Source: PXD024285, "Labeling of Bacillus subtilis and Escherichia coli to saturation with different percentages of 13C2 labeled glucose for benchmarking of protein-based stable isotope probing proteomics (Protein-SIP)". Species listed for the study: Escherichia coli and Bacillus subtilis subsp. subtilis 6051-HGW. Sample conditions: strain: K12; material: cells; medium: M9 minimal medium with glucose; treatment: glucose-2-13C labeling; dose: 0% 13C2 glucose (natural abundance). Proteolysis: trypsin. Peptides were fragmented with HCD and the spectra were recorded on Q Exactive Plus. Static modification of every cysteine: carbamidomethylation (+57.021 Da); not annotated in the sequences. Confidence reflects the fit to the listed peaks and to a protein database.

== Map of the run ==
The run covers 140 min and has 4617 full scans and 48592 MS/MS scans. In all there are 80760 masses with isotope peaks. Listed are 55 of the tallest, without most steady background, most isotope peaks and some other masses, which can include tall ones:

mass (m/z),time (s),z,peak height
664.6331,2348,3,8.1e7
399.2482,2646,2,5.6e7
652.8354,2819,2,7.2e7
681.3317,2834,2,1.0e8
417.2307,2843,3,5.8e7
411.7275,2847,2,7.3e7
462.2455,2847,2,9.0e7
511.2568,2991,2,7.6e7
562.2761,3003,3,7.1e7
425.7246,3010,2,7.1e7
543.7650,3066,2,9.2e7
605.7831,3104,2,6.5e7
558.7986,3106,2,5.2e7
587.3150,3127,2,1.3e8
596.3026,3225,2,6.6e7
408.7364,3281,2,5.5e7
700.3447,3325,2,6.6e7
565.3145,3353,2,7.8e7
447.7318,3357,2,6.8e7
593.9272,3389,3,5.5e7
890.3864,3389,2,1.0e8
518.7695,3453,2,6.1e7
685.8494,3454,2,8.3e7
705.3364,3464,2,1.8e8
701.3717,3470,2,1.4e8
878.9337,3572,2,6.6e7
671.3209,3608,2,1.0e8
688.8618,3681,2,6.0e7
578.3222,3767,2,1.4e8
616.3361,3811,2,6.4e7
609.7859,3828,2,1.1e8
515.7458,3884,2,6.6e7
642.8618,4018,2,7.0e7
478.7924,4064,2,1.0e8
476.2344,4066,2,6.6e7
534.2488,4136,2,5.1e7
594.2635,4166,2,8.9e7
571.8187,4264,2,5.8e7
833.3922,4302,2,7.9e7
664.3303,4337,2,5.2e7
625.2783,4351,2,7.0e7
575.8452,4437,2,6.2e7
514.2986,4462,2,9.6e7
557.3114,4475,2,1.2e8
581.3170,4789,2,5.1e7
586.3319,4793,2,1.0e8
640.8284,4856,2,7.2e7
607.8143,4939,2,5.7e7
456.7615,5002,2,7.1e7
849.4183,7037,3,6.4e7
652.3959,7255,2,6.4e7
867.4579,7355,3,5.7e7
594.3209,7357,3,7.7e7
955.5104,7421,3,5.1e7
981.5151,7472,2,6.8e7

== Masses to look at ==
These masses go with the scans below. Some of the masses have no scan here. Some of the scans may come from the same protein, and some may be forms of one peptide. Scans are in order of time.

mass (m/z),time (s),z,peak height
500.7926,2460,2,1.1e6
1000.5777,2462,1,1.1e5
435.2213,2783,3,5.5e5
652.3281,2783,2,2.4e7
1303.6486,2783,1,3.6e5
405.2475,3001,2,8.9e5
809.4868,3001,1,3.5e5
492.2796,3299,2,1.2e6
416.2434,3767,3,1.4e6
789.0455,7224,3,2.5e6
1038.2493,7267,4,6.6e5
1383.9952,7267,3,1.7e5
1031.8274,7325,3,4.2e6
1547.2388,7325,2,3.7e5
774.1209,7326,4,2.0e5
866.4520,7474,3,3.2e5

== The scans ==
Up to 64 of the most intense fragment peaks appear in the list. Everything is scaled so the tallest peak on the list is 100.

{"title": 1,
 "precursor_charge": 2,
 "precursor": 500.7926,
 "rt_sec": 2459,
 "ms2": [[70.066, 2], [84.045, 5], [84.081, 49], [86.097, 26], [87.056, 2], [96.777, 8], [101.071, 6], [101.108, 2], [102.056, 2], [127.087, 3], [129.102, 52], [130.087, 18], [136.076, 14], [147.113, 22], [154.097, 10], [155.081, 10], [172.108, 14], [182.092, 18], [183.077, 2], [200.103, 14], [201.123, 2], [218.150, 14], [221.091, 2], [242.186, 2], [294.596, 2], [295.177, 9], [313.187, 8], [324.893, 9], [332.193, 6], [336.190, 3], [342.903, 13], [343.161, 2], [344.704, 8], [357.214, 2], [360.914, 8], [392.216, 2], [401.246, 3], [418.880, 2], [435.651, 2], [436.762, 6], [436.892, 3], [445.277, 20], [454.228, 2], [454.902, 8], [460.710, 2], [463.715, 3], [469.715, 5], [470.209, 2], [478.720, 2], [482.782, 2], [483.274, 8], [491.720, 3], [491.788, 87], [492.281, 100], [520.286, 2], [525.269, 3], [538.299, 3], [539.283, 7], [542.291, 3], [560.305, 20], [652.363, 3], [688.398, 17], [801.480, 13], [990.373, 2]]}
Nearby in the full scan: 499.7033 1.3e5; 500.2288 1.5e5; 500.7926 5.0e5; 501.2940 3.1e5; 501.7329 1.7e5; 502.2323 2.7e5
Plausible peptides:
* QAIKDINAK (99%)
Peak assignments: 492.28 [parent-NH3^2] | 491.79 [parent-H2O^2] | 129.10 [y1-H2O] | 84.08 [immonium K-NH3] | 86.10 [immonium L/I] | 147.11 [y1] | 560.31 [y5] | 445.28 [y4] | 130.09 [y1-NH3] | 182.09 [b2-H2O] | 688.40 [y6] | 218.15 [y2] | 200.10 [b2] | 172.11 [a2] | 801.48 [y7] | 295.18 [b3-H2O] | 344.70 [y6^2] | 313.19 [b3] | 539.28 [b5-NH3] | 101.07 [a1] | 436.76 [y8^2] | 332.19 [y3] | 84.05 [immonium Q-NH3] | 538.30 [b5-H2O] | 336.19 [y6-NH3^2] | 652.36 [b6-NH3] | 401.25 [y7^2] | 542.29 [y5-H2O] | 101.11 [immonium K] | 183.08 [b2-NH3] | 87.06 [immonium N] | 343.16 [int DIN] | 201.12 [y2-NH3] | 242.19 [int IK] | 357.21 [int IKD]

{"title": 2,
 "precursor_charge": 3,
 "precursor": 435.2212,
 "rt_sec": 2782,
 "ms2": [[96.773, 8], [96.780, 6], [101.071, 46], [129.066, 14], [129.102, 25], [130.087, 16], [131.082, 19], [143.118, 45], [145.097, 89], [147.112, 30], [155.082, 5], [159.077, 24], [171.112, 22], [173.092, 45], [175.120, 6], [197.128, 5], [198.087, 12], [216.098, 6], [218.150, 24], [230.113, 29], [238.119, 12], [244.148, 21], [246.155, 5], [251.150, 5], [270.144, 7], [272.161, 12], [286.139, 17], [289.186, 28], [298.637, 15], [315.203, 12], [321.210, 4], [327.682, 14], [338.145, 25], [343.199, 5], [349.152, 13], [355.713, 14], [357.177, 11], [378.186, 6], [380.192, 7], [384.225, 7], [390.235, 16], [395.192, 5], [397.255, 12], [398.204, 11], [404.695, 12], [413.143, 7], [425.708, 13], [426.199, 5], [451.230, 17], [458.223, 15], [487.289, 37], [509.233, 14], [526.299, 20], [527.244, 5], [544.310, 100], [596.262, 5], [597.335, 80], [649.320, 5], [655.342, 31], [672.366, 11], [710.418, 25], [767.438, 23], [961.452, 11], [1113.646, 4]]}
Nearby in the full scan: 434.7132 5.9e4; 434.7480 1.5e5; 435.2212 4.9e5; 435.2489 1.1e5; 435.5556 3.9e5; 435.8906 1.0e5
Plausible peptides:
* TAGLDSSQGPTAAK (99%)
Peak assignments: 544.31 [y6] | 145.10 [y3^2] | 101.07 [immonium Q] | 173.09 [b2] | 143.12 [int GL-CO] | 487.29 [y5] | 655.34 [y7-NH3] | 147.11 [y1] | 230.11 [b3] | 289.19 [y3] | 129.10 [y1-H2O] | 218.15 [y2] | 171.11 [int GL] | 244.15 [y5^2] | 526.30 [y6-H2O] | 286.14 [int GLD] | 130.09 [y1-NH3] | 390.24 [y4] | 458.22 [b5] | 327.68 [y7-H2O^2] | 129.07 [int AG] | 315.20 [a4] | 198.09 [int SQ-H2O] | 272.16 [y3-NH3] | 672.37 [y7] | 357.18 [int AGLD] | 961.45 [y10] | 270.14 [int PTA] | 216.10 [int SQ] | 155.08 [b2-H2O] | 527.24 [b6-H2O] | 343.20 [b4]

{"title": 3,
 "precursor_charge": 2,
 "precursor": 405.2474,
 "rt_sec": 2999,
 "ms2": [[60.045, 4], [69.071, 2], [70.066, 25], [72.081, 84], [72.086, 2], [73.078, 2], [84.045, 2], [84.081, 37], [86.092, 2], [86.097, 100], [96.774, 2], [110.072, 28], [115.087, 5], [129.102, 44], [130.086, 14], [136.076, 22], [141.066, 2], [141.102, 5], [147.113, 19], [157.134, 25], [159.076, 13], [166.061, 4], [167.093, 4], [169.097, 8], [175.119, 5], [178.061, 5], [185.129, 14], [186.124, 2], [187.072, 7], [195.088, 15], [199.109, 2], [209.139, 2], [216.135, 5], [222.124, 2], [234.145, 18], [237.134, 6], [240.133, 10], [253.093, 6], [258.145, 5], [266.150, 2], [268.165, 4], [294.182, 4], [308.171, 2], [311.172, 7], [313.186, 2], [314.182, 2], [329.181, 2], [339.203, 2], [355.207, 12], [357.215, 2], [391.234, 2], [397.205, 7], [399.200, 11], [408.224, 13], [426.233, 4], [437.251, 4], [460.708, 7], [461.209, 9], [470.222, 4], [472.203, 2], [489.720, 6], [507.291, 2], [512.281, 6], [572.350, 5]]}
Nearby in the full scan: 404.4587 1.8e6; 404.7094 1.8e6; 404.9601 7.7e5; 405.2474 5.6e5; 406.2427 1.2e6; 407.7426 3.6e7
Plausible peptides:
* IAIIHDK (95%)
Peak assignments: 86.10 [immonium L/I] | 129.10 [y1-H2O] | 84.08 [immonium K-NH3] | 110.07 [immonium H] | 157.13 [a2] | 147.11 [y1] | 185.13 [b2] | 130.09 [y1-NH3] | 399.20 [y3] | 512.28 [y4] | 313.19 [y5^2]

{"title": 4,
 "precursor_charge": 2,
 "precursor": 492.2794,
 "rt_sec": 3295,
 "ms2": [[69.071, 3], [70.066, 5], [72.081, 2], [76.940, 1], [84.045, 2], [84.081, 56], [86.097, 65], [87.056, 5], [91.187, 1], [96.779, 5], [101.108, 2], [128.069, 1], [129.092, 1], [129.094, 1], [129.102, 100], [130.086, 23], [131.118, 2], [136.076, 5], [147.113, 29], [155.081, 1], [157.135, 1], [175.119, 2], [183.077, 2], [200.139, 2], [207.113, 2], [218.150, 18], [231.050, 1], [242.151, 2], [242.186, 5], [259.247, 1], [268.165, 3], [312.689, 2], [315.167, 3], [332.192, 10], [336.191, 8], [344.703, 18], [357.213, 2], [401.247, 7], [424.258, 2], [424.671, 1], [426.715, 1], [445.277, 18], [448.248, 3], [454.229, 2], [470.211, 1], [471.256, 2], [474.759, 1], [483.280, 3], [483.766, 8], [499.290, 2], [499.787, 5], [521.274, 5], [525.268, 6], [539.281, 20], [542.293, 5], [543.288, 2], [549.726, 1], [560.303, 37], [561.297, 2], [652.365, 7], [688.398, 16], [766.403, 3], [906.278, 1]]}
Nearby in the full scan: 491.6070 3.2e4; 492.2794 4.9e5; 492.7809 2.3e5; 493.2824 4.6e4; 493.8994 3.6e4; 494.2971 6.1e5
Compared with scan 1, the neutral mass is about 17.03 Da lighter. The peaks in common include that scan's y1, y2, y3, y4, y5, y6, y6^2 and y7^2. Moved by the same mass: that scan's b2 to 183.08.
Plausible peptides:
* [-17.0265]-QAIKDINAK (99%)
Peak assignments: 129.10 [y1-H2O] | 86.10 [immonium L/I] | 84.08 [immonium K-NH3] | 560.30 [y5] | 147.11 [y1] | 130.09 [y1-NH3] | 539.28 [b5] | 344.70 [y6^2] | 445.28 [y4] | 218.15 [y2] | 688.40 [y6] | 332.19 [y3] | 336.19 [y6-NH3^2] | 483.77 [parent-NH3^2] | 652.37 [b6] | 401.25 [y7^2] | 542.29 [y5-H2O] | 521.27 [b5-H2O] | 242.19 [int IK] | 87.06 [immonium N] | 315.17 [y3-NH3] | 766.40 [b7] | 483.28 [parent-H2O^2] | 268.17 [a3] | 357.21 [int IKD] | 183.08 [b2] | 200.14 [y2-H2O] | 471.26 [int KDIN] | 101.11 [immonium K] | 84.05 [a1] | 424.26 [b4] | 155.08 [a2]

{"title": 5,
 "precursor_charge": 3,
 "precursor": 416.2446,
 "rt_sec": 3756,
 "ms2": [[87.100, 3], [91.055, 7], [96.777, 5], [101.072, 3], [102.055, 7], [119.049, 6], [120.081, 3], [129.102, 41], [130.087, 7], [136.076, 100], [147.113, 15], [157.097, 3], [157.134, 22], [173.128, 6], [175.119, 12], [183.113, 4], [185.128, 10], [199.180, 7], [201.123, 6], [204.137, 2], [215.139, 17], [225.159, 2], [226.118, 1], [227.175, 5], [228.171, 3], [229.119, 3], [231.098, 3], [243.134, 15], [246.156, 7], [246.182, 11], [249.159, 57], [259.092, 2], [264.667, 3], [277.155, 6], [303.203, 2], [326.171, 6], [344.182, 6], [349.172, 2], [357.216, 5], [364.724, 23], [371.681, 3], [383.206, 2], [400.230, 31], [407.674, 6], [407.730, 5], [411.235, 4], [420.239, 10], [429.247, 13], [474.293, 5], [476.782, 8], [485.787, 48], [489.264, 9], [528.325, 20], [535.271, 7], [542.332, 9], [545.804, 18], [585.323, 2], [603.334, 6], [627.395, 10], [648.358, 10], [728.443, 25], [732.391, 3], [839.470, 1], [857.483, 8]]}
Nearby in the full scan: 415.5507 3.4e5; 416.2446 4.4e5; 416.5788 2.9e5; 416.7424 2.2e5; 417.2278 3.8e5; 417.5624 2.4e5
Plausible peptides:
* YILETVKPQR (99%)
Peak assignments: 136.08 [immonium Y] | 249.16 [a2] | 485.79 [y8^2] | 400.23 [y3] | 728.44 [y6] | 364.72 [y6^2] | 528.33 [y4] | 215.14 [int LE-CO] | 243.13 [int LE] | 429.25 [y7^2] | 175.12 [y1] | 627.40 [y5] | 420.24 [y7-H2O^2] | 542.33 [y9^2] | 476.78 [y8-H2O^2] | 857.48 [y7] | 102.06 [immonium E] | 199.18 [int IL-CO] | 277.16 [b2] | 344.18 [int LET] | 201.12 [int TV] | 173.13 [int TV-CO] | 326.17 [int LET-H2O] | 227.18 [int IL] | 183.11 [int TV-H2O] | 264.67 [y4^2] | 101.07 [immonium Q] | 231.10 [int ET] | 228.17 [int VK] | 383.21 [y3-NH3] | 226.12 [int PQ] | 839.47 [y7-H2O]

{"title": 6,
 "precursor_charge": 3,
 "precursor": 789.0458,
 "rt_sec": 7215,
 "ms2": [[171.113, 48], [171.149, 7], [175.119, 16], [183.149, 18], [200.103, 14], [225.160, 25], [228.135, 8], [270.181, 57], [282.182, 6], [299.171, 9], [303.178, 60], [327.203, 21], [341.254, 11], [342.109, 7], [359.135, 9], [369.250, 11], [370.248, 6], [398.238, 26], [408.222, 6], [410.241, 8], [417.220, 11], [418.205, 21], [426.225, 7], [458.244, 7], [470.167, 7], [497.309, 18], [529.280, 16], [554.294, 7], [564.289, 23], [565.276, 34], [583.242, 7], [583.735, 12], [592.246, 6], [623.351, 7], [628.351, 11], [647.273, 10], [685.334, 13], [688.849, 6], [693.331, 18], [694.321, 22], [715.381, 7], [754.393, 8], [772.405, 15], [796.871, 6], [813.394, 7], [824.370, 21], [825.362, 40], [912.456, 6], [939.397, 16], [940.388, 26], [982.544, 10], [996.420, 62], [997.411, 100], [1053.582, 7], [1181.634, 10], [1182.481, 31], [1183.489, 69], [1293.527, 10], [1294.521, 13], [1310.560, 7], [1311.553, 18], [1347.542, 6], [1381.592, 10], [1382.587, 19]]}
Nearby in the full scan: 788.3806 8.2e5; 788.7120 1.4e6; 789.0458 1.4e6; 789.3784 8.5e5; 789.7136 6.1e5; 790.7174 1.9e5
Plausible peptides:
* VAVVGAMSGPIAQWGDMEFN[+0.9840]GAR isolated at M+1 (90%)
Peak assignments: 997.41 [y9] | 1183.49 [y10] | 303.18 [y3] | 270.18 [b3] | 171.11 [b2] | 825.36 [y7] | 565.28 [y5] | 940.39 [y8] | 694.32 [y6] | 327.20 [int AVVG] | 418.21 [y4] | 1382.59 [y12] | 497.31 [b6] | 1311.55 [y11] | 175.12 [y1] | 772.41 [b9] | 200.10 [int AQ] | 1294.52 [y11-NH3] | 583.74 [y10-NH3^2] | 628.35 [b7] | 341.25 [a4] | 369.25 [b4] | 1181.63 [b13] | 647.27 [y11-H2O^2] | 982.54 [b11] | 1293.53 [y11-H2O] | 359.14 [int WGD] | 754.39 [b9-H2O] | 410.24 [int PIAQ] | 228.14 [int VGA] | 583.24 [y10-H2O^2] | 715.38 [b8] | 1053.58 [b12] | 282.18 [int PIA] | 592.25 [y10^2] | 796.87 [y14^2]

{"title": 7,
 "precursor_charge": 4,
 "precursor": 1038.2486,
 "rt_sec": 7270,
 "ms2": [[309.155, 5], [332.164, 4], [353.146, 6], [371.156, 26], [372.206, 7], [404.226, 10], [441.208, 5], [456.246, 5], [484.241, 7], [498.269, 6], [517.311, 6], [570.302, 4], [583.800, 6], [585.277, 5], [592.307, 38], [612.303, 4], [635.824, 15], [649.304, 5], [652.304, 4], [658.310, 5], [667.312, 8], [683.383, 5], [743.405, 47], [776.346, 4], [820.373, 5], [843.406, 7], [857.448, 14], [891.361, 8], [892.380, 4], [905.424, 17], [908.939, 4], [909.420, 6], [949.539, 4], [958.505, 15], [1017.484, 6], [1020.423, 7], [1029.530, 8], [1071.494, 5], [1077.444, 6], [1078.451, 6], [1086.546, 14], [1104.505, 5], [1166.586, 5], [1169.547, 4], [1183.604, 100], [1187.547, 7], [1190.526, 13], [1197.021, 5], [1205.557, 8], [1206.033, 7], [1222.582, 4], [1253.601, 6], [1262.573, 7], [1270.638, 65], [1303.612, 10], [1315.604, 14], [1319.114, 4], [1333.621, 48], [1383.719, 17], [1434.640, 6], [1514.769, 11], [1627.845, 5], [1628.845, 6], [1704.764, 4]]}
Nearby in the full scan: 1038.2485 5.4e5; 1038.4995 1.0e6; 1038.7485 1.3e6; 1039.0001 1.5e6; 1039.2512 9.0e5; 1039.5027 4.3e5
Plausible peptides:
* YVIGHLCSSSTQPASDIYEDEGILMISPGATNPELTQR (99%)
Peak assignments: 1183.60 [y11] | 1270.64 [y12] | 1333.62 [b12] | 743.41 [y6] | 592.31 [y11^2] | 371.16 [int PASD] | 1383.72 [y13] | 635.82 [y12^2] | 958.51 [y8] | 1086.55 [y10] | 857.45 [y7] | 1315.60 [b12-H2O] | 1514.77 [y14] | 404.23 [y3] | 667.31 [b12^2] | 1029.53 [y9] | 1205.56 [b11] | 1187.55 [b11-H2O] | 372.21 [y6^2] | 843.41 [b7] | 484.24 [int PASDI] | 1253.60 [y12-NH3] | 583.80 [y11-NH3^2] | 1017.48 [b9] | 517.31 [y4] | 1628.85 [y15 13C] | 683.38 [b6] | 1166.59 [y11-NH3] | 1104.51 [b10] | 441.21 [int PGATN] | 658.31 [b12-H2O^2] | 1627.85 [y15] | 1197.02 [b22-NH3^2] | 332.16 [int MIS] | 908.94 [b17^2] | 570.30 [b5]

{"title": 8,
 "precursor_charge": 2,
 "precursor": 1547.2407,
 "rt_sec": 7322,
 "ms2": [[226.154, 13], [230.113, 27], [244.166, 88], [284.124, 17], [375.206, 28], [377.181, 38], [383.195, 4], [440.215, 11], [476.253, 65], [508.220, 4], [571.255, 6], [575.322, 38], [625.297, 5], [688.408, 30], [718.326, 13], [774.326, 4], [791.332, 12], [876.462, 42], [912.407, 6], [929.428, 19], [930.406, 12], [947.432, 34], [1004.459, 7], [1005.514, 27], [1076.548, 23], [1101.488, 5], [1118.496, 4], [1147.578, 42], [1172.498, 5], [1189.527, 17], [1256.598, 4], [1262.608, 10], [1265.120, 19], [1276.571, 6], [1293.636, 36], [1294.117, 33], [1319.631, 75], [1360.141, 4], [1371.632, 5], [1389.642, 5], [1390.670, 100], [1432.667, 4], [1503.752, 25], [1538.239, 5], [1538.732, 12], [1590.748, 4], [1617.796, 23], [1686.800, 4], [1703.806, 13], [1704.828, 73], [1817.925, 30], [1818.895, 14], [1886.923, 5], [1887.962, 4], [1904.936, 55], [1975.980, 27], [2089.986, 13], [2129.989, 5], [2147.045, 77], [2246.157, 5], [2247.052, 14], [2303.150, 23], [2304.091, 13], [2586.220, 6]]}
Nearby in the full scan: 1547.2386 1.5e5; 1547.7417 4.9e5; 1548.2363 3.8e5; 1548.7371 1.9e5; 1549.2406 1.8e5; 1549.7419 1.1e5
Plausible peptides:
* TQFMGPEGVGNASLSNIAGDAAEGMLVTMPK (99%)
Peak assignments: 1390.67 [y14] | 244.17 [y2] | 2147.05 [y22] | 1319.63 [y13] | 1704.83 [y17] | 476.25 [y4] | 1904.94 [y19] | 1147.58 [y11] | 876.46 [y8] | 575.32 [y5] | 377.18 [b3] | 1293.64 [y27^2] | 947.43 [b9] | 1817.93 [y18] | 688.41 [y6] | 375.21 [y3] | 1005.51 [y9] | 1975.98 [y20] | 230.11 [b2] | 1503.75 [y15] | 1076.55 [y10] | 1617.80 [y16] | 2303.15 [y24] | 929.43 [b9-H2O] | 1265.12 [y26^2] | 1189.53 [b12] | 284.12 [int GPE] | 226.15 [y2-H2O] | 2089.99 [y21] | 1703.81 [b17] | 1538.73 [parent-NH3^2] | 791.33 [b7] | 930.41 [b9-NH3] | 440.22 [int PEGVG] | 1262.61 [y12] | 1004.46 [b10] | 1276.57 [b13] | 2586.22 [y27] | 1371.63 [b14-H2O] | 1886.92 [y19-H2O] | 2129.99 [y22-NH3] | 1389.64 [b14] | 1172.50 [b12-NH3] | 1538.24 [parent-H2O^2] | 1432.67 [y29^2] | 383.20 [int PEGV] | 1686.80 [b17-NH3] | 774.33 [b7-NH3] | 1256.60 [y26-NH3^2] | 1590.75 [b16] | 508.22 [b4] | 1118.50 [b11]

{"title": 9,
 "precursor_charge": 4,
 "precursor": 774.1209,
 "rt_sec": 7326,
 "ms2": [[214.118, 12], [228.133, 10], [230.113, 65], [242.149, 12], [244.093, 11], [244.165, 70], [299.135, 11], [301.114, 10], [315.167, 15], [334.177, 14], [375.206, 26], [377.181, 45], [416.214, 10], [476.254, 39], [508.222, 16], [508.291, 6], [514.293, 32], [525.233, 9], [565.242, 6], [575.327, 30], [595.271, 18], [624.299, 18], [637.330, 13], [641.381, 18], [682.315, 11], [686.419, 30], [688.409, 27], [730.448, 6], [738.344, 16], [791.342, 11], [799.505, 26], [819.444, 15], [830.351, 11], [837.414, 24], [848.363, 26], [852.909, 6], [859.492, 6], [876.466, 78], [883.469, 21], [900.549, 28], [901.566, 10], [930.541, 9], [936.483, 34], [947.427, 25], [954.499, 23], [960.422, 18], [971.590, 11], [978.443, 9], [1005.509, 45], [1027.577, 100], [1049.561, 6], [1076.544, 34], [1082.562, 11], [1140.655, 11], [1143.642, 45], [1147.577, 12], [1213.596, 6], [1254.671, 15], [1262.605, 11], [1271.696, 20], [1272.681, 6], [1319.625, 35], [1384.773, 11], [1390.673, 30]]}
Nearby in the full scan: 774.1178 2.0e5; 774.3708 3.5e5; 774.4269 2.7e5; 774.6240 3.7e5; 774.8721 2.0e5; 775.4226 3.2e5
The same neutral mass as scan 8, at another charge and at about the same time. Shared peaks include scan 8's y6, y8, y9, y10, y11, y12, y13 and y14.
Plausible peptides:
* TQFMGPEGVGNASLSNIAGDAAEGMLVTMPK (99%)
Peak assignments: 876.47 [y8] | 244.17 [y2] | 230.11 [b2] | 377.18 [b3] | 1005.51 [y9] | 476.25 [y4] | 1319.63 [y13] | 1076.54 [y10] | 575.33 [y5] | 1390.67 [y14] | 688.41 [y6] | 375.21 [y3] | 848.36 [b8] | 947.43 [b9] | 508.22 [b4] | 819.44 [y7] | 315.17 [int LSN] | 1147.58 [y11] | 214.12 [int GVG] | 242.15 [int IAG] | 244.09 [int AGD] | 830.35 [b8-H2O] | 791.34 [b7] | 1262.61 [y12] | 228.13 [int NI] | 852.91 [y17^2] | 565.24 [b5]
Probable co-eluting peptide: VVYDFVNVIQGDATLNQALIK (3+), giving 624.30 [b5] | 686.42 [y6] | 799.51 [y7] | 837.41 [b7] | 900.55 [y8] | 936.48 [b8] | 971.59 [y9] | 1049.56 [b9] | 1143.64 [y11] | 1271.70 [y12] | 1384.77 [y13]

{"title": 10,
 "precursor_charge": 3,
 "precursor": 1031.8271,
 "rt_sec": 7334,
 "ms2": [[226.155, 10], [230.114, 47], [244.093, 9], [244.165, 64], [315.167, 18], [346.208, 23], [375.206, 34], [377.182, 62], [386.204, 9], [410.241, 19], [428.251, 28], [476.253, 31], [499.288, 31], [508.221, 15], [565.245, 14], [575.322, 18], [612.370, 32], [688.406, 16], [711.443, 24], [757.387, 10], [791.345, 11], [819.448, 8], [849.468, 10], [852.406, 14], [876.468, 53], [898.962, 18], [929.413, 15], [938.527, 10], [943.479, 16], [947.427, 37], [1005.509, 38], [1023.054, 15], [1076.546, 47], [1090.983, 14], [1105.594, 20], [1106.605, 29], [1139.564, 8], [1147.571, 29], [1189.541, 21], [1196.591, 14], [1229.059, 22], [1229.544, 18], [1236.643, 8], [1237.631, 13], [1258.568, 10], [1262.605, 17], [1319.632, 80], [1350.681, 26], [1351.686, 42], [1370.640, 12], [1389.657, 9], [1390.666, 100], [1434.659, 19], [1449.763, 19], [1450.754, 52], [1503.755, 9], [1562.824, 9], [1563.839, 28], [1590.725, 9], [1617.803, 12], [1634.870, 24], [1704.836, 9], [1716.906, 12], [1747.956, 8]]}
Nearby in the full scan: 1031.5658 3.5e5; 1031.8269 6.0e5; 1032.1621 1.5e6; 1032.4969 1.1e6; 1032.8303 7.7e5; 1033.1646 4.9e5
Same neutral mass as scan 9, in a different charge state and at about the same time. The peaks in common include scan 9's y6, y7, y8, y9, y10, y12, y13 and y14.
Plausible peptides:
* TQFMGPEGVGNASLSNIAGDAAEGMLVTMPK (99%)
Peak assignments: 1390.67 [y14] | 1319.63 [y13] | 244.17 [y2] | 377.18 [b3] | 876.47 [y8] | 1076.55 [y10] | 230.11 [b2] | 1005.51 [y9] | 947.43 [b9] | 375.21 [y3] | 476.25 [y4] | 428.25 [int LSNI] | 315.17 [int LSN] | 575.32 [y5] | 1262.61 [y12] | 688.41 [y6] | 508.22 [b4] | 929.41 [b9-H2O] | 565.25 [b5] | 1617.80 [y16] | 791.35 [b7] | 226.16 [y2-H2O] | 386.20 [int NASL] | 1590.73 [b16] | 1704.84 [y17] | 1503.76 [y15] | 1389.66 [b14] | 244.09 [int AGD] | 819.45 [y7]

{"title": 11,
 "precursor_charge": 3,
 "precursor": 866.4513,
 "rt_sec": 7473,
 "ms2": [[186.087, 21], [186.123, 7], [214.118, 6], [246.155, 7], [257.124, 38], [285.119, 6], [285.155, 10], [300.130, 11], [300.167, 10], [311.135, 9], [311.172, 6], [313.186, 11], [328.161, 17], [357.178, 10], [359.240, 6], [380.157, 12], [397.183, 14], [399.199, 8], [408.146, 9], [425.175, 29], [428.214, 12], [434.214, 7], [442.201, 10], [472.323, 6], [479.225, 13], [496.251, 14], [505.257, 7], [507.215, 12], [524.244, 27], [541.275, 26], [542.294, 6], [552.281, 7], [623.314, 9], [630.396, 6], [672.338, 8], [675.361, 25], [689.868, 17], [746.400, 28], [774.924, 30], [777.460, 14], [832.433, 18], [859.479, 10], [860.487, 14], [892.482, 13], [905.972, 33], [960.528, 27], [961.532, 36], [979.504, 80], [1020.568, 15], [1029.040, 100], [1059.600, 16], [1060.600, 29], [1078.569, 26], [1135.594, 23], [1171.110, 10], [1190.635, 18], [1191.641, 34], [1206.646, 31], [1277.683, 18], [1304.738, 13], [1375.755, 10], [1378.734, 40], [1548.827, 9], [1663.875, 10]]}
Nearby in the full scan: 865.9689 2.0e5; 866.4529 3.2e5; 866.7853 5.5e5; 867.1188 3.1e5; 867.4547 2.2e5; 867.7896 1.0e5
Plausible peptides:
* AANANVVFFDGITAGEKDFSALIAR (99%)
Peak assignments: 1029.04 [y19^2] | 979.50 [y18^2] | 1378.73 [y13] | 257.12 [b3] | 905.97 [y17^2] | 1206.65 [y11] | 774.92 [y15^2] | 425.18 [b5-NH3] | 746.40 [y14^2] | 524.24 [b6-NH3] | 1078.57 [y20^2] | 541.28 [b6] | 1135.59 [y21^2] | 186.09 [int AN] | 832.43 [y16^2] | 1277.68 [y12] | 328.16 [b4] | 689.87 [y13^2] | 1020.57 [y9] | 777.46 [y7] | 892.48 [y8] | 300.13 [int NAN] | 313.19 [int NVV] | 285.16 [int ANV] | 442.20 [b5] | 1663.88 [y16] | 1171.11 [y22^2] | 300.17 [a4] | 1548.83 [y15] | 311.14 [b4-NH3] | 623.31 [b7-NH3] | 399.20 [int NANV] | 246.16 [y2] | 186.12 [int NV-CO] | 472.32 [y4] | 630.40 [y6] | 359.24 [y3] | 214.12 [int NV]
Probable co-eluting peptide: VEQALMVTIAGIAAGMR (2+), giving 357.18 [b3] | 428.21 [b4] | 434.21 [y4] | 505.26 [y5] | 672.34 [b6] | 675.36 [y7] | 859.48 [y9] | 960.53 [y10] | 1059.60 [y11] | 1190.64 [y12]

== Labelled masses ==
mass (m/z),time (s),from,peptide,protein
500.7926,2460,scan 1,QAIKDINAK,livK
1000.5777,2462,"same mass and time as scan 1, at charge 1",QAIKDINAK,livK
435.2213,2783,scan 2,TAGLDSSQGPTAAK,livK
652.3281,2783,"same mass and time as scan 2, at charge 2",TAGLDSSQGPTAAK,livK
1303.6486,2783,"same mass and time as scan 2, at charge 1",TAGLDSSQGPTAAK,livK
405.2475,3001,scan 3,IAIIHDK,livK
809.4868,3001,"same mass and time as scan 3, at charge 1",IAIIHDK,livK
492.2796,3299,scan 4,[-17.0265]-QAIKDINAK,livK
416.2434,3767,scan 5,YILETVKPQR,livK
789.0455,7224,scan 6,VAVVGAMSGPIAQWGDMEFN[+0.9840]GAR isolated at M+1,livK
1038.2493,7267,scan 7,YVIGHLCSSSTQPASDIYEDEGILMISPGATNPELTQR,livK
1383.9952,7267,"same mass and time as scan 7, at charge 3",YVIGHLCSSSTQPASDIYEDEGILMISPGATNPELTQR,livK
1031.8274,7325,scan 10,TQFMGPEGVGNASLSNIAGDAAEGMLVTMPK,livK
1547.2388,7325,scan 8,TQFMGPEGVGNASLSNIAGDAAEGMLVTMPK,livK
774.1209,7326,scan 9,TQFMGPEGVGNASLSNIAGDAAEGMLVTMPK,livK
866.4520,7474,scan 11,AANANVVFFDGITAGEKDFSALIAR,livK

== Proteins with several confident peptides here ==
- Scans 1, 2, 3, 4, 5, 6, 7, 8, 9, 10 and 11: 8 peptides of Leucine-specific-binding protein (livK, P04816). These scans cover residues 28-59, 95-132, 140-170, 187-211 and 243-273 of its 369 residues.